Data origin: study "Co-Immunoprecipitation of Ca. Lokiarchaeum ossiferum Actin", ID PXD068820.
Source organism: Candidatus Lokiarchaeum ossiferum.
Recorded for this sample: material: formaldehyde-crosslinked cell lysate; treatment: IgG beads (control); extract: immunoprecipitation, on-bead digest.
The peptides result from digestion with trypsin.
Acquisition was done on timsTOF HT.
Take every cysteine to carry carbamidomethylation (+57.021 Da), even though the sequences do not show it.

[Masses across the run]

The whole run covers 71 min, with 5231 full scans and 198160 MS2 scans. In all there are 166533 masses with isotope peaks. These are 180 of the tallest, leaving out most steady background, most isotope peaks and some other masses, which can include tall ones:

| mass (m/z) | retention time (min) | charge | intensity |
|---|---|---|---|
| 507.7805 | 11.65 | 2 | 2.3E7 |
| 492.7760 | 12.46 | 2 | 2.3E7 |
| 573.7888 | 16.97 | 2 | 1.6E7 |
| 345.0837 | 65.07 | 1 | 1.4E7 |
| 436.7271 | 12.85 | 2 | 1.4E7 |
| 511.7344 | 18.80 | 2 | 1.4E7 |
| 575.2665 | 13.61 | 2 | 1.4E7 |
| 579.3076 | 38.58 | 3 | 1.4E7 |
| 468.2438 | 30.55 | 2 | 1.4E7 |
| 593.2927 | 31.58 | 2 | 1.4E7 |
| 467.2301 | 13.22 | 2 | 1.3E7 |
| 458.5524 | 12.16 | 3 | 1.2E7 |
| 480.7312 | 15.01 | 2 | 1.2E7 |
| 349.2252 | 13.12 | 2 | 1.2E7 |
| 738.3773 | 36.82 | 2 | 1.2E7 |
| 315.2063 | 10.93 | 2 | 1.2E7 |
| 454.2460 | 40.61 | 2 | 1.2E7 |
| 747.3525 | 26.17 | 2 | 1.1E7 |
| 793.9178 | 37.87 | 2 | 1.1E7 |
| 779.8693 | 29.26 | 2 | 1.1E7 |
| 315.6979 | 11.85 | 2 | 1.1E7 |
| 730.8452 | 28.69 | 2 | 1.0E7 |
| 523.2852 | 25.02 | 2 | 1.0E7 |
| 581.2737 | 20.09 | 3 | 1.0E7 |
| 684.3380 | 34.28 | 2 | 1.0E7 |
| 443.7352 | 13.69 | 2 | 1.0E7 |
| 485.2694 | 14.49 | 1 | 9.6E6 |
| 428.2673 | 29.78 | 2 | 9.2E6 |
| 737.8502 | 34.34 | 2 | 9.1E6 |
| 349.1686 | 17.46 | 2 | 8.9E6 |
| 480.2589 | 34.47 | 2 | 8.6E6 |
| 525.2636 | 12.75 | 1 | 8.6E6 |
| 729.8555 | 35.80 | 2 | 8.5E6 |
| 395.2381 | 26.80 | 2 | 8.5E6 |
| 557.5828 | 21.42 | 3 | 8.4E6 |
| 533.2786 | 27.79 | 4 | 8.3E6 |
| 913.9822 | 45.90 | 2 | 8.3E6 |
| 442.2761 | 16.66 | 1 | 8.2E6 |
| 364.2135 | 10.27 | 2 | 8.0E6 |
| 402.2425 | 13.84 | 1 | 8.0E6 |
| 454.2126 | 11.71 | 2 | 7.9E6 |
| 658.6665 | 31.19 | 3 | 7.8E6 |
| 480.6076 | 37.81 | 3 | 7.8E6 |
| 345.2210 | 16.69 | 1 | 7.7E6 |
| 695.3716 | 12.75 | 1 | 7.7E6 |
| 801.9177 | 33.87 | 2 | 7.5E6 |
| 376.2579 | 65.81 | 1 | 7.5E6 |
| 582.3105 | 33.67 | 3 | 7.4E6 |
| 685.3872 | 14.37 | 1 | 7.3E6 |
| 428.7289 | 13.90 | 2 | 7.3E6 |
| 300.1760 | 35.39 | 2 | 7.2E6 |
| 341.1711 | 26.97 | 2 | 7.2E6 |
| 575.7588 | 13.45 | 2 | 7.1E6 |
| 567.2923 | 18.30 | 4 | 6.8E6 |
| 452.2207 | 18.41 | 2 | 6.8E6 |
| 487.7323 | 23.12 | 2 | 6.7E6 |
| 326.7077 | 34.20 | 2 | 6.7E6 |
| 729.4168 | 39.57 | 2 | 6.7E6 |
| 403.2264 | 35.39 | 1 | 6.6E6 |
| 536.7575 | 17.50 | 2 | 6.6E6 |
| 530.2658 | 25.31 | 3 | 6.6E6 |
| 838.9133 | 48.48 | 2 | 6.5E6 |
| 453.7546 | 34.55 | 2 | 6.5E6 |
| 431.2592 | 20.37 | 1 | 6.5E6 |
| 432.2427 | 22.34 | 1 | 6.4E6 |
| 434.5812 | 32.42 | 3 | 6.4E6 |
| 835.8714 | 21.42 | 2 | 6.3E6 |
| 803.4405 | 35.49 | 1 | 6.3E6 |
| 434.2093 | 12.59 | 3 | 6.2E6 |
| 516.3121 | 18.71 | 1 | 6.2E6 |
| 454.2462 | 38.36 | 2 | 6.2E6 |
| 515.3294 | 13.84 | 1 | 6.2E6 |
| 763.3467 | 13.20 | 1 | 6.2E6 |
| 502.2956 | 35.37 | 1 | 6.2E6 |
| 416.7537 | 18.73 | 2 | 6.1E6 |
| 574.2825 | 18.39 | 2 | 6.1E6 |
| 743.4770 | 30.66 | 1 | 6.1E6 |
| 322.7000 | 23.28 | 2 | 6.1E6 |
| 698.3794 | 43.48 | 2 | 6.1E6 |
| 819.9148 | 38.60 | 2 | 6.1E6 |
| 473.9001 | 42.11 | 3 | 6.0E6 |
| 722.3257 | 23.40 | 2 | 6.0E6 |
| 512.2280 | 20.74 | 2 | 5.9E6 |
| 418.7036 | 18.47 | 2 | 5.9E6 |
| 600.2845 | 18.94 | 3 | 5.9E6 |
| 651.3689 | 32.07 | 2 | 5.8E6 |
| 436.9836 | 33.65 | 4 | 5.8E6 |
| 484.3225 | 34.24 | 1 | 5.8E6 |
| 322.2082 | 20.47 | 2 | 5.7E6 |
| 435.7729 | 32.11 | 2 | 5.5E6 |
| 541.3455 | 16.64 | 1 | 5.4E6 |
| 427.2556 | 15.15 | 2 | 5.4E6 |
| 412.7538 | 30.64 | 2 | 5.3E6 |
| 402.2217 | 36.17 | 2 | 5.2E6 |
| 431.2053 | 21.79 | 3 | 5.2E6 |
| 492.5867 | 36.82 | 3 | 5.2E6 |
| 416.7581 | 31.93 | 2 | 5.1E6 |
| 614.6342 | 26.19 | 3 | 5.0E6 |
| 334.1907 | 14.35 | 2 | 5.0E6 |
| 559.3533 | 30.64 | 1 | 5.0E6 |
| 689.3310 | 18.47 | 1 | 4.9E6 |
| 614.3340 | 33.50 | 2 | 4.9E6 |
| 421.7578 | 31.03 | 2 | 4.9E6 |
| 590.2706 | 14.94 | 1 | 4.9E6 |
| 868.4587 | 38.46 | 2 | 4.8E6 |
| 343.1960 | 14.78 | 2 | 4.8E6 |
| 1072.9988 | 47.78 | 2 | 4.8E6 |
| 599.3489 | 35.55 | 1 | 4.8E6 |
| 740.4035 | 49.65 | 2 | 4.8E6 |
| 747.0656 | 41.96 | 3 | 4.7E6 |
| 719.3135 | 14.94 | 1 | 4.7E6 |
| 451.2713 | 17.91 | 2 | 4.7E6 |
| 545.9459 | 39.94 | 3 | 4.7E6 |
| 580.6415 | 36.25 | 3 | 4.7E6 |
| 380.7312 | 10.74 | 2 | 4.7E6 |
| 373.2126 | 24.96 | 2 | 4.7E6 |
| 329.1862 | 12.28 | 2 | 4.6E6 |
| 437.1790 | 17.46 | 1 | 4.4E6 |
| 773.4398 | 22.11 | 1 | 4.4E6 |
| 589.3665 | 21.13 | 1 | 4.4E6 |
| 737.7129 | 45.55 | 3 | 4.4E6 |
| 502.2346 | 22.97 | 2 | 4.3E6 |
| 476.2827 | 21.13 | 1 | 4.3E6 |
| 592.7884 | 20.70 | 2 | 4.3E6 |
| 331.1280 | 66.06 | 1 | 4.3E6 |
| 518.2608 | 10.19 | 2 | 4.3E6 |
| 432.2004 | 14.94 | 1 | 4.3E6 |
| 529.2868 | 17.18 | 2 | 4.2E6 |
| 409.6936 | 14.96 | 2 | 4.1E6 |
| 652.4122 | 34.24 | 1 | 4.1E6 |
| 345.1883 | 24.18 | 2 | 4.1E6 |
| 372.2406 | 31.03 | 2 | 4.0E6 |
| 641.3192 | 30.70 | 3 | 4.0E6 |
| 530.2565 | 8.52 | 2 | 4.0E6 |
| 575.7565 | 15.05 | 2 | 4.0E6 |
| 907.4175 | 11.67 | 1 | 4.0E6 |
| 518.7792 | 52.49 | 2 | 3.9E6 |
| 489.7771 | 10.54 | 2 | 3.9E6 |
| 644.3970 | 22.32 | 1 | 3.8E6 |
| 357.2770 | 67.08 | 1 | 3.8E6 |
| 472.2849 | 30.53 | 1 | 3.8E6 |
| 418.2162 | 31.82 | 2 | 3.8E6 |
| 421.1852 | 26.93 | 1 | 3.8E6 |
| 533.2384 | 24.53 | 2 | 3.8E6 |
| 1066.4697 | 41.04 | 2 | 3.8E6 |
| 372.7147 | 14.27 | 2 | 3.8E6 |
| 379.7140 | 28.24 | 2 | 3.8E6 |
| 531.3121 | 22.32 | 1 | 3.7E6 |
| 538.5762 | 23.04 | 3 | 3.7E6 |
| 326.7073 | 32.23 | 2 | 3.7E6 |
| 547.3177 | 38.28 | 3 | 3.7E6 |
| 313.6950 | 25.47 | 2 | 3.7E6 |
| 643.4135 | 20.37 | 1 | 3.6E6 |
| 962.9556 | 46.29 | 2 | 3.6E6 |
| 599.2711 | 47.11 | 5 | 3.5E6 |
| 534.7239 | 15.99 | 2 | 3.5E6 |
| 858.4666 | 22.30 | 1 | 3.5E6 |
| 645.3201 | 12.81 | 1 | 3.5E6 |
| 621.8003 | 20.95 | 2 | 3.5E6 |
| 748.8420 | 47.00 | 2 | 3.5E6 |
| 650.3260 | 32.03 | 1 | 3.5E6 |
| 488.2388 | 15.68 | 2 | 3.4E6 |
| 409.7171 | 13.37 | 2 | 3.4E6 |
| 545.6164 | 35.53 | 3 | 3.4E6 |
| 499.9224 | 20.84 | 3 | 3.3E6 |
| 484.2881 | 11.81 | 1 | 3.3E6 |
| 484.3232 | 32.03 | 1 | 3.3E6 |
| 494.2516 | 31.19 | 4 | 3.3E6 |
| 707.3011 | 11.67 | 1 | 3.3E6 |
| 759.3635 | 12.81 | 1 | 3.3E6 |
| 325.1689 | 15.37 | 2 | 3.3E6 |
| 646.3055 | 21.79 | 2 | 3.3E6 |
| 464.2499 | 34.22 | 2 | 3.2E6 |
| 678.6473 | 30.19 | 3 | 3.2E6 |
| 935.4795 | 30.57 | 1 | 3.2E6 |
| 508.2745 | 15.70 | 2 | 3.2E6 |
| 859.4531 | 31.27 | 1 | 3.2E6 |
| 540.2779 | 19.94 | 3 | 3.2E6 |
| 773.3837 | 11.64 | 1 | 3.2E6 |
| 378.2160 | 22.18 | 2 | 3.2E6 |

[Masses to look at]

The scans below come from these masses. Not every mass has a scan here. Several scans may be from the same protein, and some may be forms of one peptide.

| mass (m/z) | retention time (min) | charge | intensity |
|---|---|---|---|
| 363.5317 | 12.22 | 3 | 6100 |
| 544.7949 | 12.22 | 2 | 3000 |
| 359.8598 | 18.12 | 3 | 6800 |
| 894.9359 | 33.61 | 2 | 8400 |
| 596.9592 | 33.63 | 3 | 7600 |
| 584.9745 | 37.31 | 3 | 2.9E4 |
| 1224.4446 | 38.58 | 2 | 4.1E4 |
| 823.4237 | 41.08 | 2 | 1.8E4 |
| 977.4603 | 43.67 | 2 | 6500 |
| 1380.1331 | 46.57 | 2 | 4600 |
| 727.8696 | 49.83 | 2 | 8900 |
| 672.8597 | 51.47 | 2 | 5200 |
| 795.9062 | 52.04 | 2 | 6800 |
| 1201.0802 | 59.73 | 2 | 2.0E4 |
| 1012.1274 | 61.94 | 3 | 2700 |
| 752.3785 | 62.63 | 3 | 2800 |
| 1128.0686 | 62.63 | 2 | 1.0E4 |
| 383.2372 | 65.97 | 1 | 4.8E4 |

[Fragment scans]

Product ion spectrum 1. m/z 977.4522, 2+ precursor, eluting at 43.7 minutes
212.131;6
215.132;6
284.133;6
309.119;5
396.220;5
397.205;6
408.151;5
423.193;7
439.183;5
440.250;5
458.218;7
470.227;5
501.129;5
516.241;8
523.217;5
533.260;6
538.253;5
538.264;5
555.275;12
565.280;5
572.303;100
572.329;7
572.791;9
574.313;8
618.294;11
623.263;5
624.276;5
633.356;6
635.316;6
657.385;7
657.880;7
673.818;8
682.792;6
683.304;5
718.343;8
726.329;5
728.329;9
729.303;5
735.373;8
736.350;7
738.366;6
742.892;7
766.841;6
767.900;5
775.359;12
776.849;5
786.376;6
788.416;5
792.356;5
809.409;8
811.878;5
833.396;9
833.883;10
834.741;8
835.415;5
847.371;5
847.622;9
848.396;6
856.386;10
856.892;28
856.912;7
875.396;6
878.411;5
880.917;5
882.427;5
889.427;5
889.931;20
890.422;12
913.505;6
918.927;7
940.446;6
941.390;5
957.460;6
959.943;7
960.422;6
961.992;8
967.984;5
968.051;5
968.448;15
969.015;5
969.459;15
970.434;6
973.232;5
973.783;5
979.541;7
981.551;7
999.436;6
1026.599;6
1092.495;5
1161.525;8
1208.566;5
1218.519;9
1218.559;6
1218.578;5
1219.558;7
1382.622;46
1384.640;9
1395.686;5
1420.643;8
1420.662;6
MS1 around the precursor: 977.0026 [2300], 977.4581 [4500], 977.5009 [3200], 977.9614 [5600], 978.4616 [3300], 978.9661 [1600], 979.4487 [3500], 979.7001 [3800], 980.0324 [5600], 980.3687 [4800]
Ion assignments:
y3	397.21
b4-H2O	516.24
b6-H2O	718.34
y6	728.33
b6	736.35
b7-H2O	775.36
y15^2+	856.39
y7	875.40
prec-H2O^2+	968.45
y10	1161.53
b11-H2O	1208.57
y13	1420.64
Putative peptide: EIYQTTGATNFAEMYSK 0.90
From: Geranylfarnesyl diphosphate synthase (NEF87_003780, A0ABY6HVQ8)

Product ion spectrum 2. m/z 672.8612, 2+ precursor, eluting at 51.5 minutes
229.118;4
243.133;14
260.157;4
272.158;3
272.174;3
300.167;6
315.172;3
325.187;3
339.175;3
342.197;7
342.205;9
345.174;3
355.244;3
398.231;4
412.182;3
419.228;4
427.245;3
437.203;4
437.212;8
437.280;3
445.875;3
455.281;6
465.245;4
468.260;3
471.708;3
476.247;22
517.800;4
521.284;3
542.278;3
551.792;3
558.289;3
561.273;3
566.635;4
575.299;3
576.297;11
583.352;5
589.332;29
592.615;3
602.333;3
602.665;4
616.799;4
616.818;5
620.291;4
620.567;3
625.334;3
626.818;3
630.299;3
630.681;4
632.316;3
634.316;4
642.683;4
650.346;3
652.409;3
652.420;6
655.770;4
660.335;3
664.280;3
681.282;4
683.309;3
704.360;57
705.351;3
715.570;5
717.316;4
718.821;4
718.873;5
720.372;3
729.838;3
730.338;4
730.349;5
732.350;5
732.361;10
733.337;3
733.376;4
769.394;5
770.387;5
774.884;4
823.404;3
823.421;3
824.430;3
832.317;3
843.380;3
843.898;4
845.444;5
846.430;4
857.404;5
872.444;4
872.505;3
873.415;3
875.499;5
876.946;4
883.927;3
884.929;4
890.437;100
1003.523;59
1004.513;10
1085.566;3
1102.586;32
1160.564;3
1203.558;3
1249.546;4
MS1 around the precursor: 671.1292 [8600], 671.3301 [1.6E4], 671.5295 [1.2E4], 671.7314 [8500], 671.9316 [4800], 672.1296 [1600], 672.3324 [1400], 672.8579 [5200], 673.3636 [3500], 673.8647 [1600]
Ion assignments:
int. DL	229.12
b2	243.13
b3	342.21
y3-NH3	345.17
y4	419.23
y8-NH3^2+	437.21
b4-H2O	437.28
b4	455.28
y5	476.25
y10^2+	551.79
y6	589.33
y7	704.36
y8-NH3	873.42
y8	890.44
y9	1003.52
y10-NH3	1085.57
y10	1102.59
Putative peptide: EIVIWDLGGQSK 0.99
From: GTP-binding protein (NEF87_004497, A0ABY6HXF9)

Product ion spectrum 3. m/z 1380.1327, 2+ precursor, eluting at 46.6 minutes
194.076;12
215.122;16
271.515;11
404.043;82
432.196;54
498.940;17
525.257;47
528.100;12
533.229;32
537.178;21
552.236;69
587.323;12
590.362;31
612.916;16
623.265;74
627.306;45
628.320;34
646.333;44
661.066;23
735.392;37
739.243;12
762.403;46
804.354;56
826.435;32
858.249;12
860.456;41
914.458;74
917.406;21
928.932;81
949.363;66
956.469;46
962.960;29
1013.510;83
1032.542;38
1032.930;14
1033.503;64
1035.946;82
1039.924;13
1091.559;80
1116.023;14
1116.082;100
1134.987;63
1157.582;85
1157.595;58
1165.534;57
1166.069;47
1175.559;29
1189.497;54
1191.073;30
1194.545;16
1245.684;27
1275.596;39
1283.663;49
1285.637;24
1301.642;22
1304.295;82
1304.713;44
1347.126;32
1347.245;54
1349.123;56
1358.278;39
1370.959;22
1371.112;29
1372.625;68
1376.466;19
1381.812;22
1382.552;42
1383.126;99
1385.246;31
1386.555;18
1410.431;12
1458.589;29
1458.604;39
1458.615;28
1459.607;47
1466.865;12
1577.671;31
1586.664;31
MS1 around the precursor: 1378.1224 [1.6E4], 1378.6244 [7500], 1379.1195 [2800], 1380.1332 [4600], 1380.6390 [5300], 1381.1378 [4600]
Ion assignments: no assignments
Putative peptide: no peptide assigned

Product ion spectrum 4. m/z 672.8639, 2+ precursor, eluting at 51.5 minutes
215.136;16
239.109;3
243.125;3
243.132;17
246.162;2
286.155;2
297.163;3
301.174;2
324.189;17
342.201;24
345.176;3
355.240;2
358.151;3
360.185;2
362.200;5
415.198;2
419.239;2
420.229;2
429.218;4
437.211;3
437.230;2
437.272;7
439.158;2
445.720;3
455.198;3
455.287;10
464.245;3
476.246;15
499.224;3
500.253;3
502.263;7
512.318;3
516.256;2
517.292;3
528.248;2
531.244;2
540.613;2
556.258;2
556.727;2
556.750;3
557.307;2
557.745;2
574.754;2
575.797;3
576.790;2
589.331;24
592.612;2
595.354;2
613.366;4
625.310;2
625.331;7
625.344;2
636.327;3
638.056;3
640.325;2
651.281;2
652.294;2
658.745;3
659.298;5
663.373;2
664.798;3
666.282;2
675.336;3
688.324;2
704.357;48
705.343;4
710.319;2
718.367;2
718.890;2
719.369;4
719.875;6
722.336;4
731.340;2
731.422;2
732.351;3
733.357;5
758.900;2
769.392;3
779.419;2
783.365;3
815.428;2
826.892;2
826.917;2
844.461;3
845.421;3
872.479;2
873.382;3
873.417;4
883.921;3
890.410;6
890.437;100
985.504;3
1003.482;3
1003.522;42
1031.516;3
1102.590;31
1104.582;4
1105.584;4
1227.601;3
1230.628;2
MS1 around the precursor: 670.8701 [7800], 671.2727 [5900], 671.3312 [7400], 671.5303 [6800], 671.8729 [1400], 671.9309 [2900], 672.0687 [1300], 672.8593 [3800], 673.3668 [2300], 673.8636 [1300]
The same precursor as scan 2 and at about the same time. Shared peaks include scan 2's b3, b4, y5, y6, y7, y8, y9 and y10.
Ion assignments:
a2	215.14
b2	243.13
b3-H2O	324.19
b3	342.20
y3-NH3	345.18
y3	362.20
int. IWD	415.20
y8-NH3^2+	437.21
b4-H2O	437.27
y8^2+	445.72
b4	455.29
y5	476.25
y9^2+	502.26
y6	589.33
y7	704.36
y8-NH3	873.42
y8	890.44
y9-H2O	985.50
y9	1003.52
y10	1102.59
Putative peptide: EIVIWDLGGQSK 0.99
From: GTP-binding protein (NEF87_004497, A0ABY6HXF9)

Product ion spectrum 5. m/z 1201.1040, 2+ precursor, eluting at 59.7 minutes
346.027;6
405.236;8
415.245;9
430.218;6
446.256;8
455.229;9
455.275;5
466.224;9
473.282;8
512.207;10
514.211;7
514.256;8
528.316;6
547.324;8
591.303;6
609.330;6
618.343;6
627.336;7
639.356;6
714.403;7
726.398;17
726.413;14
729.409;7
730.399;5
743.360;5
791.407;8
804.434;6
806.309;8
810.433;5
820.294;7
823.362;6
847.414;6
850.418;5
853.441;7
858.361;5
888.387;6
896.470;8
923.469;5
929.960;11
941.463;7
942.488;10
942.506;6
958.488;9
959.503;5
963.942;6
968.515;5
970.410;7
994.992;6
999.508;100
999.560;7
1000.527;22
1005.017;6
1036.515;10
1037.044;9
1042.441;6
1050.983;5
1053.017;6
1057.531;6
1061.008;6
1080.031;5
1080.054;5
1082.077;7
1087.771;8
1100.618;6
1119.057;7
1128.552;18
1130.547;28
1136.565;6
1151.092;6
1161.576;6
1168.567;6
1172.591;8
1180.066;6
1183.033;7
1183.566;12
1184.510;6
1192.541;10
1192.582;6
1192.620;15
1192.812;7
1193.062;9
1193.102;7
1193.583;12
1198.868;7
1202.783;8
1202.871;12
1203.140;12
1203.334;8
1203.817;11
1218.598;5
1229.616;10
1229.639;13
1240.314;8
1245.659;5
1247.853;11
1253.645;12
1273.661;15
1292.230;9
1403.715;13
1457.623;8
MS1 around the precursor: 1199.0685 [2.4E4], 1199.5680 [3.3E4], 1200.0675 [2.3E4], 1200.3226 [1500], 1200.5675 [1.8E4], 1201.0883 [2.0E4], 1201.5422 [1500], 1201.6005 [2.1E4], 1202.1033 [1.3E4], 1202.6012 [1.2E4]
Ion assignments:
y4	446.26
b5	514.26
b6-H2O	609.33
b6	627.34
b7	726.40
y7	730.40
b9	958.49
y10	999.51
y20^2+	1036.52
y21^2+	1080.03
y11	1130.55
y22^2+	1136.57
b11	1172.59
prec-NH3^2+	1192.58
y12	1229.62
b12-H2O	1253.65
Putative peptide: ELSPSLVTMDVVMPGDNGIEAVK 0.99
From: Chemotaxis protein CheY (NEF87_000982, A0ABY6HP83)

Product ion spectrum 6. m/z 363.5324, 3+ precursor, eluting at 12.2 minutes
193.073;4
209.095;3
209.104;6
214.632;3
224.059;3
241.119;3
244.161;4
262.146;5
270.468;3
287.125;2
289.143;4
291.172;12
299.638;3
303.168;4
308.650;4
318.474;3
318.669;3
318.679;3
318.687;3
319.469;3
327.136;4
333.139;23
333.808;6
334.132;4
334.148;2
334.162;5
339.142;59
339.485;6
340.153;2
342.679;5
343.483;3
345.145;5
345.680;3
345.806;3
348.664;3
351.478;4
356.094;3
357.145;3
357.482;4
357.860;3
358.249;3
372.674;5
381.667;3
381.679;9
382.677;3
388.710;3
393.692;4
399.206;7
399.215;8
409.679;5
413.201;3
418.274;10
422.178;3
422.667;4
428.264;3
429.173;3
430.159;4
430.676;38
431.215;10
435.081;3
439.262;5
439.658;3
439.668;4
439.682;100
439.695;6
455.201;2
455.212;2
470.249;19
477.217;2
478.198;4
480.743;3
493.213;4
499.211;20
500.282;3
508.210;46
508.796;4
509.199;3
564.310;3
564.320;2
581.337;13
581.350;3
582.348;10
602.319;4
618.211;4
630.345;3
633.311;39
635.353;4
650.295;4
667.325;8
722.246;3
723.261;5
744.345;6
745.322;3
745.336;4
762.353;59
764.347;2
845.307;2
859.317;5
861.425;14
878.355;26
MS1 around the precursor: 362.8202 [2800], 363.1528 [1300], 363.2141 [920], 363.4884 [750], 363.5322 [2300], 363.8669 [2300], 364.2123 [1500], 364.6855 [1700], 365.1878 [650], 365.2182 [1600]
Ion assignments:
y2	262.15
y5-NH3^2+	308.65
prec-NH3^3+	357.86
y6-H2O^2+	372.67
y6^2+	381.68
y3	399.21
y7^2+	431.22
b4-NH3	439.26
y4	470.25
y8^2+	480.74
b5-NH3	602.32
y5	633.31
y6-H2O	744.35
y6-NH3	745.32
y6	762.35
y7	861.43
Putative peptide: KVVEYAHSR 0.99
From: Fructose-bisphosphate aldolase class 2 (NEF87_000622, A0ABY6HN82)

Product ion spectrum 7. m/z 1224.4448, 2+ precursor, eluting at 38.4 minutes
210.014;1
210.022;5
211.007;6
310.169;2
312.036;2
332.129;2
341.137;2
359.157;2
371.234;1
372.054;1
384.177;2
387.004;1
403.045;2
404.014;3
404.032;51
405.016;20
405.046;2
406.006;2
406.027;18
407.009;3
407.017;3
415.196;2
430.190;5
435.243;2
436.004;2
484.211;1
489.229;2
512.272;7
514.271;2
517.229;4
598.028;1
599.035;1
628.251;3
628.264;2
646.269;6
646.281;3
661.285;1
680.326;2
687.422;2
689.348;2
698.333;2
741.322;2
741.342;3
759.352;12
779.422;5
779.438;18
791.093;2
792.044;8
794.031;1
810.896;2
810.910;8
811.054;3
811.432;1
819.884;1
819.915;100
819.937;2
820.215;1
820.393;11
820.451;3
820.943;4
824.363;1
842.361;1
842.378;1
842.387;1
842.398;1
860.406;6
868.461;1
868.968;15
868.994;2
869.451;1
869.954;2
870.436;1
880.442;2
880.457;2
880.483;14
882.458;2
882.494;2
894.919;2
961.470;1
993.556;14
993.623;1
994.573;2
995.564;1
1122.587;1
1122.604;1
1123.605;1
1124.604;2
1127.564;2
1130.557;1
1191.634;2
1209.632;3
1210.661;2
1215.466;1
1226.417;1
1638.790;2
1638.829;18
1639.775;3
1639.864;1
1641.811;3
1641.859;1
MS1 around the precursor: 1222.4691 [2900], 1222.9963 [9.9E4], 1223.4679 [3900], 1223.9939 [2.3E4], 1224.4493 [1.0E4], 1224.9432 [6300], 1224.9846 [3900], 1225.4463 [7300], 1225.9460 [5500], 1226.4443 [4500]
Ion assignments: no assignments
Putative peptide: unknown

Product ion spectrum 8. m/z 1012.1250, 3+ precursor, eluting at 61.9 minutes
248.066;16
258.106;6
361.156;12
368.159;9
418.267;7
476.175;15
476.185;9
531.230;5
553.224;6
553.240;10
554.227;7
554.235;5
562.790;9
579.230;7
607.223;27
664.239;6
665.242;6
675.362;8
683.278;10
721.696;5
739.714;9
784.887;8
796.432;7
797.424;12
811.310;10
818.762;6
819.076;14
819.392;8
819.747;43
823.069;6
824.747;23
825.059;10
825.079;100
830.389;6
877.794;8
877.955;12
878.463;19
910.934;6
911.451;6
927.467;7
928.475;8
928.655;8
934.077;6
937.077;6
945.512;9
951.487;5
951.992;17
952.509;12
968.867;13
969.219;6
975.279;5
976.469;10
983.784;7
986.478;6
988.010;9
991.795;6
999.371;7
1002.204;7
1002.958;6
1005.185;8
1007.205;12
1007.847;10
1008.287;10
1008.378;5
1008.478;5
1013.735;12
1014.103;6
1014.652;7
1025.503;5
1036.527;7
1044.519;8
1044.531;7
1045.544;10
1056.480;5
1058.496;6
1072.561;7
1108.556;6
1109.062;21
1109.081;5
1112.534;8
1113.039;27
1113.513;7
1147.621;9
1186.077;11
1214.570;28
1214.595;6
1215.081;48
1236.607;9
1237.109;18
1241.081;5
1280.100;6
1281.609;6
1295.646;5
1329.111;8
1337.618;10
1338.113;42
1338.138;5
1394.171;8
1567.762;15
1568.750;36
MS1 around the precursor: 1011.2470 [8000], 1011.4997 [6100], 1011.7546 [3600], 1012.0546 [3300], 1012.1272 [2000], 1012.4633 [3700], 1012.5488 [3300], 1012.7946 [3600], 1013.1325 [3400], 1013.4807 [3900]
Ion assignments:
b2	248.07
b3	361.16
y4	418.27
b4	476.19
a5	579.23
b5	607.22
b6	664.24
b7	811.31
y18^2+	1025.50
y20^2+	1112.53
y10	1147.62
y21^2+	1186.08
y22^2+	1214.57
y22^2+ 13C	1215.08
y23^2+	1280.10
y24-NH3^2+	1329.11
y24^2+	1337.62
y25^2+	1394.17
Putative peptide: SCIDMGFSSVMYDGSHLPFEENIAISK 0.90
From: Fructose-bisphosphate aldolase class 2 (NEF87_000622, A0ABY6HN82)

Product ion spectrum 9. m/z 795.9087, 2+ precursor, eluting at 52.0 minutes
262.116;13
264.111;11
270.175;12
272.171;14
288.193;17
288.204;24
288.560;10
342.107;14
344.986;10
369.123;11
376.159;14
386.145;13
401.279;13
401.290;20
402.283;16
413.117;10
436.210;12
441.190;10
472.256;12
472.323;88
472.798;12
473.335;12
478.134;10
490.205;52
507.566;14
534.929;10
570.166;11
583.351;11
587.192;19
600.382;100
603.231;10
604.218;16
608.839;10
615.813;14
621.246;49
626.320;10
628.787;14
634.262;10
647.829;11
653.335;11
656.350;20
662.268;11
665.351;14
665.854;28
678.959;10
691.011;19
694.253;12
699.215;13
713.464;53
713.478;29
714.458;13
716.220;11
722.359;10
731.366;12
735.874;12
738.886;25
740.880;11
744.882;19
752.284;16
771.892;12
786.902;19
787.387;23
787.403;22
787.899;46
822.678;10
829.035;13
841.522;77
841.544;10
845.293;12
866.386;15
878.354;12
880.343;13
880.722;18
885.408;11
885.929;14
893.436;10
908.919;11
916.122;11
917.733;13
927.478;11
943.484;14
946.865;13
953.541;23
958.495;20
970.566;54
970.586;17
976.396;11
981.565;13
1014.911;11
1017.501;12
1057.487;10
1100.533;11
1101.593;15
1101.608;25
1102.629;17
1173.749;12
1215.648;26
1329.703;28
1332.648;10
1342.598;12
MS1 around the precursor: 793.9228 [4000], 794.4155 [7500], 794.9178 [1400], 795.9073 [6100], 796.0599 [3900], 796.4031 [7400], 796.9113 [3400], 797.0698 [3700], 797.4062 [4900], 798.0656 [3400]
Ion assignments:
b2	262.12
y2	288.20
b3	376.16
y3	401.29
y4	472.32
b4	490.21
y5-NH3	583.35
y5	600.38
b5-H2O	603.23
b5-NH3	604.22
b5	621.25
y11-H2O^2+	656.35
y11^2+	665.35
y6	713.46
y12^2+	738.89
prec-H2O^2+	786.90
prec-NH3^2+	787.39
prec-H2O^2+ 13C	787.40
y7	841.52
b7	878.35
y8-NH3	953.54
y8	970.57
y9	1101.61
y10	1215.65
y11	1329.70
Putative peptide: NFNNMEQLQAIIR 0.99
From: Fructose-bisphosphate aldolase class 2 (NEF87_000622, A0ABY6HN82)

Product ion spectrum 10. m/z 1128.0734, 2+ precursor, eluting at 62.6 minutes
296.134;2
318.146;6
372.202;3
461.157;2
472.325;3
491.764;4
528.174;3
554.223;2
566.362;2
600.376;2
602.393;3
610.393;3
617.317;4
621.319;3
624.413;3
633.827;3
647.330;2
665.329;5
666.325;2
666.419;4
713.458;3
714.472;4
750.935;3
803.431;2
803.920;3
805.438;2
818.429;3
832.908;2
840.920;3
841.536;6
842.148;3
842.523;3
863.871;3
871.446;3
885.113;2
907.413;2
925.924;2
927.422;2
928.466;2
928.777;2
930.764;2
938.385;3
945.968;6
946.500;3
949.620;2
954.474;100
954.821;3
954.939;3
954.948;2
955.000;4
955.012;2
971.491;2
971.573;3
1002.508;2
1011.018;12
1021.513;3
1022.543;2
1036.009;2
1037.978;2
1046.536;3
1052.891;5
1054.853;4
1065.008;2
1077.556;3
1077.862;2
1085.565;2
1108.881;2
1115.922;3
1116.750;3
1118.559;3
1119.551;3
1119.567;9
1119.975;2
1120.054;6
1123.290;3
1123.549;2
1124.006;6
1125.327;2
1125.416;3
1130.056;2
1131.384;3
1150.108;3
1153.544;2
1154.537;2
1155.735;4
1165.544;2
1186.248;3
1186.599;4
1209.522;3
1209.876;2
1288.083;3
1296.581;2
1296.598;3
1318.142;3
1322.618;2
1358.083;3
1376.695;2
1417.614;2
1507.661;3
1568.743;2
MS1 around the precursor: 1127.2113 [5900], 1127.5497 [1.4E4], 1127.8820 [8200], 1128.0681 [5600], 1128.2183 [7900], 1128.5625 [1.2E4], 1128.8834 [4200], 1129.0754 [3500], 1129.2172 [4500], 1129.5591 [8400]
Compared with scan 9, this peptide measures about 664.33 Da heavier. Recurring here: scan 9's y4, y5, y6 and y7. Shifted by that mass: scan 9's b4 to 1154.54 (b10 here).
Ion assignments:
int. PGY	318.15
y4	472.33
y5	600.38
b6	665.33
y6	713.46
y7	841.54
y16-NH3^2+	945.97
y16^2+	954.47
y17-NH3^2+	1002.51
y17^2+	1011.02
y18^2+	1046.54
prec-NH3^2+	1119.55
prec-NH3^2+ 13C	1120.05
b10	1154.54
Putative peptide: YAIPGYNFNNMEQLQAIIR 0.99
From: Fructose-bisphosphate aldolase class 2 (NEF87_000622, A0ABY6HN82)

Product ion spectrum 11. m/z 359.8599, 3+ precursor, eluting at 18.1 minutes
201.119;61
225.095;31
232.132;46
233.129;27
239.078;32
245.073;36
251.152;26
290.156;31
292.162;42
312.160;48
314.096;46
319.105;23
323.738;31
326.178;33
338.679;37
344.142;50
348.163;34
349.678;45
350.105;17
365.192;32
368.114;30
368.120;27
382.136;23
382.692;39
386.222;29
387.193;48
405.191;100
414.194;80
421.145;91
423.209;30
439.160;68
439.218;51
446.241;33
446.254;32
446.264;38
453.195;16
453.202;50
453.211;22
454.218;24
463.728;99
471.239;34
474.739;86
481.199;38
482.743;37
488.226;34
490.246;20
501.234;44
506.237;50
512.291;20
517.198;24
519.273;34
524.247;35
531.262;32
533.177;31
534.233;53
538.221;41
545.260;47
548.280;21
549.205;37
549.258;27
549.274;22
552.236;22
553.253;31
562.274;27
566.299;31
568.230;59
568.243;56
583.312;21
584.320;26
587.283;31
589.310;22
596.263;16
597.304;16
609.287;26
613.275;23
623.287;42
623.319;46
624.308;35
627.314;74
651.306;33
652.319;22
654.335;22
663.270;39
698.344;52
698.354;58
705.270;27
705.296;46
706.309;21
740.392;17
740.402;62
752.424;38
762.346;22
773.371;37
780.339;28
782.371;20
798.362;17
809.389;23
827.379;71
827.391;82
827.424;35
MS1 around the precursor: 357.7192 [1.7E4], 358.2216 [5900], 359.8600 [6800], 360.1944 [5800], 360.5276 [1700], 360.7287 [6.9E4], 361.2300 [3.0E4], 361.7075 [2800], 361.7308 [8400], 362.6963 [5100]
Ion assignments:
b2	251.15
y8^2+	482.74
y4	512.29
b5-H2O	548.28
b5	566.30
y5	627.31
y6	740.39
y7	827.42
Putative peptide: LHSIDHDIK 0.90
From: Geranylfarnesyl diphosphate synthase (NEF87_003780, A0ABY6HVQ8)

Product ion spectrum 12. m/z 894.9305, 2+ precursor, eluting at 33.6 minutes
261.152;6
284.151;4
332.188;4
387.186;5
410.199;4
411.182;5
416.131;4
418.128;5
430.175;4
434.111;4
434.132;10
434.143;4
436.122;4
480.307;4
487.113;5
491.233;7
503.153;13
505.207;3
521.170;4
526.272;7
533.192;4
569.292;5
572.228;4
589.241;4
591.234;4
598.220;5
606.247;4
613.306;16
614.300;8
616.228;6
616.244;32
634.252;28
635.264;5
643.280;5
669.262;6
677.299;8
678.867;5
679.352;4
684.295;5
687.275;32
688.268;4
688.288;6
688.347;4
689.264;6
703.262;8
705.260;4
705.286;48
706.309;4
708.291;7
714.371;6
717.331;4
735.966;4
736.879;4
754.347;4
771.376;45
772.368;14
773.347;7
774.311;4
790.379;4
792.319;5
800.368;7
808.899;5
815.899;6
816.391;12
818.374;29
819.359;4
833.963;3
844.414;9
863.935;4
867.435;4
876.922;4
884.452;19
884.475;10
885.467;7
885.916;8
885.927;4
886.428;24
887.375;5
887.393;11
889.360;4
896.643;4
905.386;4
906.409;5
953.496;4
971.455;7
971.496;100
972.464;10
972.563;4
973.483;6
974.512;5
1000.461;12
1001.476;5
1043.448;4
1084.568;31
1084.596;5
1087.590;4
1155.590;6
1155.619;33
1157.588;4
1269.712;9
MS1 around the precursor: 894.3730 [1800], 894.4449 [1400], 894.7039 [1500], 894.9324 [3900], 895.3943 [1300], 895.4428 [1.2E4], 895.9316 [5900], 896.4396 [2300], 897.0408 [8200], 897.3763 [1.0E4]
Ion assignments:
y2	261.15
y3	332.19
int. DSLA	387.19
b4-H2O	416.13
b4	434.13
b5-H2O	503.15
b5	521.17
y5	526.27
y6	613.31
b6-H2O	616.24
b6	634.25
b7-H2O	687.28
b7	705.29
y8-NH3	754.35
y8	771.38
a8	790.38
b8-H2O	800.37
y16^2+	815.90
b8	818.37
y17^2+	844.41
y9-NH3	867.44
y9	884.45
prec-H2O^2+	885.93
prec-NH3^2+	886.43
b9-H2O	887.39
b9	905.39
y10-H2O	953.50
y10	971.50
b10-H2O	1000.46
y11	1084.57
y12	1155.62
Putative peptide: TGCDSLAISIGTSHGANK 0.99
From: Fructose-bisphosphate aldolase class 2 (NEF87_000622, A0ABY6HN82)

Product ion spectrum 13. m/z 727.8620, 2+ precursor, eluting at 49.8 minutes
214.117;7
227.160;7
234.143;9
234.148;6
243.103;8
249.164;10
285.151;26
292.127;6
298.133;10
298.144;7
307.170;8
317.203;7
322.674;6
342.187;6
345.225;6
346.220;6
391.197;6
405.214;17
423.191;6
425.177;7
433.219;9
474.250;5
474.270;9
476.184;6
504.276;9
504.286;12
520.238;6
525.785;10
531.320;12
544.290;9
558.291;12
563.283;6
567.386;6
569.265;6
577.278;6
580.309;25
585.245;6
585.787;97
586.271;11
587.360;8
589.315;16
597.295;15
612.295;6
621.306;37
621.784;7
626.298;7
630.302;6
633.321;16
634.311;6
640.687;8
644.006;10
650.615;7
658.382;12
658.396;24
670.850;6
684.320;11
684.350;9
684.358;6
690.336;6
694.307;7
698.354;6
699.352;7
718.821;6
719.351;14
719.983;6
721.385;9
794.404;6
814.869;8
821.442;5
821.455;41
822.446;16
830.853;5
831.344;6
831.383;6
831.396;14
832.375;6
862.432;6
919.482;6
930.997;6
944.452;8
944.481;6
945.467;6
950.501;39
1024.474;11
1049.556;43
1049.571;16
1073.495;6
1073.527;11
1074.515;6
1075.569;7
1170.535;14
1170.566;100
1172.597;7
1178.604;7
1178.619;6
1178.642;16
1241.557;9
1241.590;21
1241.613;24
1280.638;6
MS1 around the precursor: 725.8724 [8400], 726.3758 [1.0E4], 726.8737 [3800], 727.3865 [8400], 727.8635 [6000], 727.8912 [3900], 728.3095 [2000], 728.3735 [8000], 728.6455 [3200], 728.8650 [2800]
Ion assignments:
b2	214.12
y2	234.14
b3	285.15
y10-NH3^2+	577.28
y10^2+	585.79
y5	597.30
y11-H2O^2+	612.30
y11^2+	621.31
y12^2+	670.85
y6	684.32
prec-NH3^2+	719.35
y7	831.38
y8	944.48
b9	945.47
y9	1073.53
b10-H2O	1074.52
y10	1170.57
y11	1241.61
Putative peptide: NVAPELFSSFESK 0.99
From: GTP-binding protein (NEF87_004497, A0ABY6HXF9)

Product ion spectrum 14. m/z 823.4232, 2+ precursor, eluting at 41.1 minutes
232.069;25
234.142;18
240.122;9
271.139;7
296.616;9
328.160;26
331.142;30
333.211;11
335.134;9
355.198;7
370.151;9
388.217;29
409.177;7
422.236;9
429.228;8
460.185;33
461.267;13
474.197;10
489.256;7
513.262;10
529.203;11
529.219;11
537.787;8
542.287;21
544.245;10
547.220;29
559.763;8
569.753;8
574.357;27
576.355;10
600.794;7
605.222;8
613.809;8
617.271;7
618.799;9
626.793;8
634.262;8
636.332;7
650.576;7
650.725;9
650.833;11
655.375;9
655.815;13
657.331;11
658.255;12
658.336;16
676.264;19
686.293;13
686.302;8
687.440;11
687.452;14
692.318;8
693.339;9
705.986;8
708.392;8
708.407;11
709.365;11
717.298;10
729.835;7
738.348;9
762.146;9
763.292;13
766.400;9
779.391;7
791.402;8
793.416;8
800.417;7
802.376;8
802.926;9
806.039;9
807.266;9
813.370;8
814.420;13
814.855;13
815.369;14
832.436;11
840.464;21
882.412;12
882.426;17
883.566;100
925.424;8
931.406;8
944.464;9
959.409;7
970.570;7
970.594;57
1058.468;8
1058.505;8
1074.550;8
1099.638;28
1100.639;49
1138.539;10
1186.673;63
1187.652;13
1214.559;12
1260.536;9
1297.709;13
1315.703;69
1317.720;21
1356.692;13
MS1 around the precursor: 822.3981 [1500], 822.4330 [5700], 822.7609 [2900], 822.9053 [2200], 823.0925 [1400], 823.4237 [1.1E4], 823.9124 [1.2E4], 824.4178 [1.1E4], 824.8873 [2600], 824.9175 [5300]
Ion assignments:
y2	234.14
b3	331.14
y3	333.21
b4	460.19
y4	461.27
b5-H2O	529.20
b5	547.22
y5	574.36
b6-H2O	658.26
b6	676.26
y6	687.44
b7	763.29
y14-NH3^2+	779.39
prec-H2O^2+	814.42
y8	883.57
b9	959.41
y9	970.59
y10	1099.64
y11	1186.67
y12-H2O	1297.71
y12	1315.70
Putative peptide: ACVESESPVILQVSK 0.99
From: Fructose-bisphosphate aldolase class 2 (NEF87_000622, A0ABY6HN82)

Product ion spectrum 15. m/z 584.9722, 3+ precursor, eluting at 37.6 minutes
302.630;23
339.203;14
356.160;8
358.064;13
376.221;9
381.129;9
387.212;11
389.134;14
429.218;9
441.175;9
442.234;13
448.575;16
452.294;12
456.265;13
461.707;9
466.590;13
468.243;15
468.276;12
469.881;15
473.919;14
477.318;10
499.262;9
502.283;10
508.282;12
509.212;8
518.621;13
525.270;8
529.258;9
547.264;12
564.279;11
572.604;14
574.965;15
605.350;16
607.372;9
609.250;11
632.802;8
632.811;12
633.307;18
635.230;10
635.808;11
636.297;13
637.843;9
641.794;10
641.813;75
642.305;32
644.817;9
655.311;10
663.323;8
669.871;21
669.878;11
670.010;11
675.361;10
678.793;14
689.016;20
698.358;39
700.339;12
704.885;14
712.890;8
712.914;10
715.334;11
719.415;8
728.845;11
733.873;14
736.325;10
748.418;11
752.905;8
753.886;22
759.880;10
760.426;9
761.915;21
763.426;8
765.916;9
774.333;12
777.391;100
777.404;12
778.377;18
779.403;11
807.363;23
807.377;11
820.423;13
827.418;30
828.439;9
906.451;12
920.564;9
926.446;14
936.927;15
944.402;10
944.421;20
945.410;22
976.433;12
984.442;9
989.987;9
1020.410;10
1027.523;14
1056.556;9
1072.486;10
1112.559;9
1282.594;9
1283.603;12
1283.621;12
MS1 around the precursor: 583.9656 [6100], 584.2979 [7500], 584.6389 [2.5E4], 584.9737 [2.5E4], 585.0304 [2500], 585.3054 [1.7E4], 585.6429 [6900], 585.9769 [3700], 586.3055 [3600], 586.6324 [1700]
Ion assignments: no assignments
Putative peptide: no confident match

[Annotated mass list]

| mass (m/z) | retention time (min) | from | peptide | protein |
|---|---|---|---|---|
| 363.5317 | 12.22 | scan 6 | KVVEYAHSR | Fructose-bisphosphate aldolase class 2 (A0ABY6HN82) |
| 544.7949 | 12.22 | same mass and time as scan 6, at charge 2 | KVVEYAHSR | Fructose-bisphosphate aldolase class 2 (A0ABY6HN82) |
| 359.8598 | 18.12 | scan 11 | LHSIDHDIK | Geranylfarnesyl diphosphate synthase (A0ABY6HVQ8) |
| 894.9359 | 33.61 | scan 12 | TGCDSLAISIGTSHGANK | Fructose-bisphosphate aldolase class 2 (A0ABY6HN82) |
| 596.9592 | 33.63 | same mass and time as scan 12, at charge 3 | TGCDSLAISIGTSHGANK | Fructose-bisphosphate aldolase class 2 (A0ABY6HN82) |
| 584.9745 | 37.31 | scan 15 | unknown | - |
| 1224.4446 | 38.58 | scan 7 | unknown | - |
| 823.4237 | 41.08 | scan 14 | ACVESESPVILQVSK | Fructose-bisphosphate aldolase class 2 (A0ABY6HN82) |
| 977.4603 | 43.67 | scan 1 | EIYQTTGATNFAEMYSK | Geranylfarnesyl diphosphate synthase (A0ABY6HVQ8) |
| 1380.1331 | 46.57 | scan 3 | unknown | - |
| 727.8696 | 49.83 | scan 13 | NVAPELFSSFESK | GTP-binding protein (A0ABY6HXF9) |
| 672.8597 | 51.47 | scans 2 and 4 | EIVIWDLGGQSK | GTP-binding protein (A0ABY6HXF9) |
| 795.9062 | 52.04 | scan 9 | NFNNMEQLQAIIR | Fructose-bisphosphate aldolase class 2 (A0ABY6HN82) |
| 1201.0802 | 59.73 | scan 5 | ELSPSLVTMDVVMPGDNGIEAVK | Chemotaxis protein CheY (A0ABY6HP83) |
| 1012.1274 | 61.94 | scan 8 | SCIDMGFSSVMYDGSHLPFEENIAISK | Fructose-bisphosphate aldolase class 2 (A0ABY6HN82) |
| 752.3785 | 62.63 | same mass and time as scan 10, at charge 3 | YAIPGYNFNNMEQLQAIIR | Fructose-bisphosphate aldolase class 2 (A0ABY6HN82) |
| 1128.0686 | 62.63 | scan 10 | YAIPGYNFNNMEQLQAIIR | Fructose-bisphosphate aldolase class 2 (A0ABY6HN82) |
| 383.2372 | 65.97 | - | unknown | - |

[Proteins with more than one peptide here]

- Scans 1 and 11: 2 peptides of Geranylfarnesyl diphosphate synthase (NEF87_003780, A0ABY6HVQ8). These scans cover residues 256-264 and 306-322 of its 357 residues.
- Scans 2, 4 and 13: 2 peptides of GTP-binding protein (NEF87_004497, A0ABY6HXF9). These scans cover residues 49-60 and 227-239 of its 304 residues.
- Scans 6, 8, 9, 10, 12 and 14: 6 peptides of Fructose-bisphosphate aldolase class 2 (NEF87_000622, A0ABY6HN82). These scans cover residues 24-57, 106-141 and 181-198 of its 337 residues.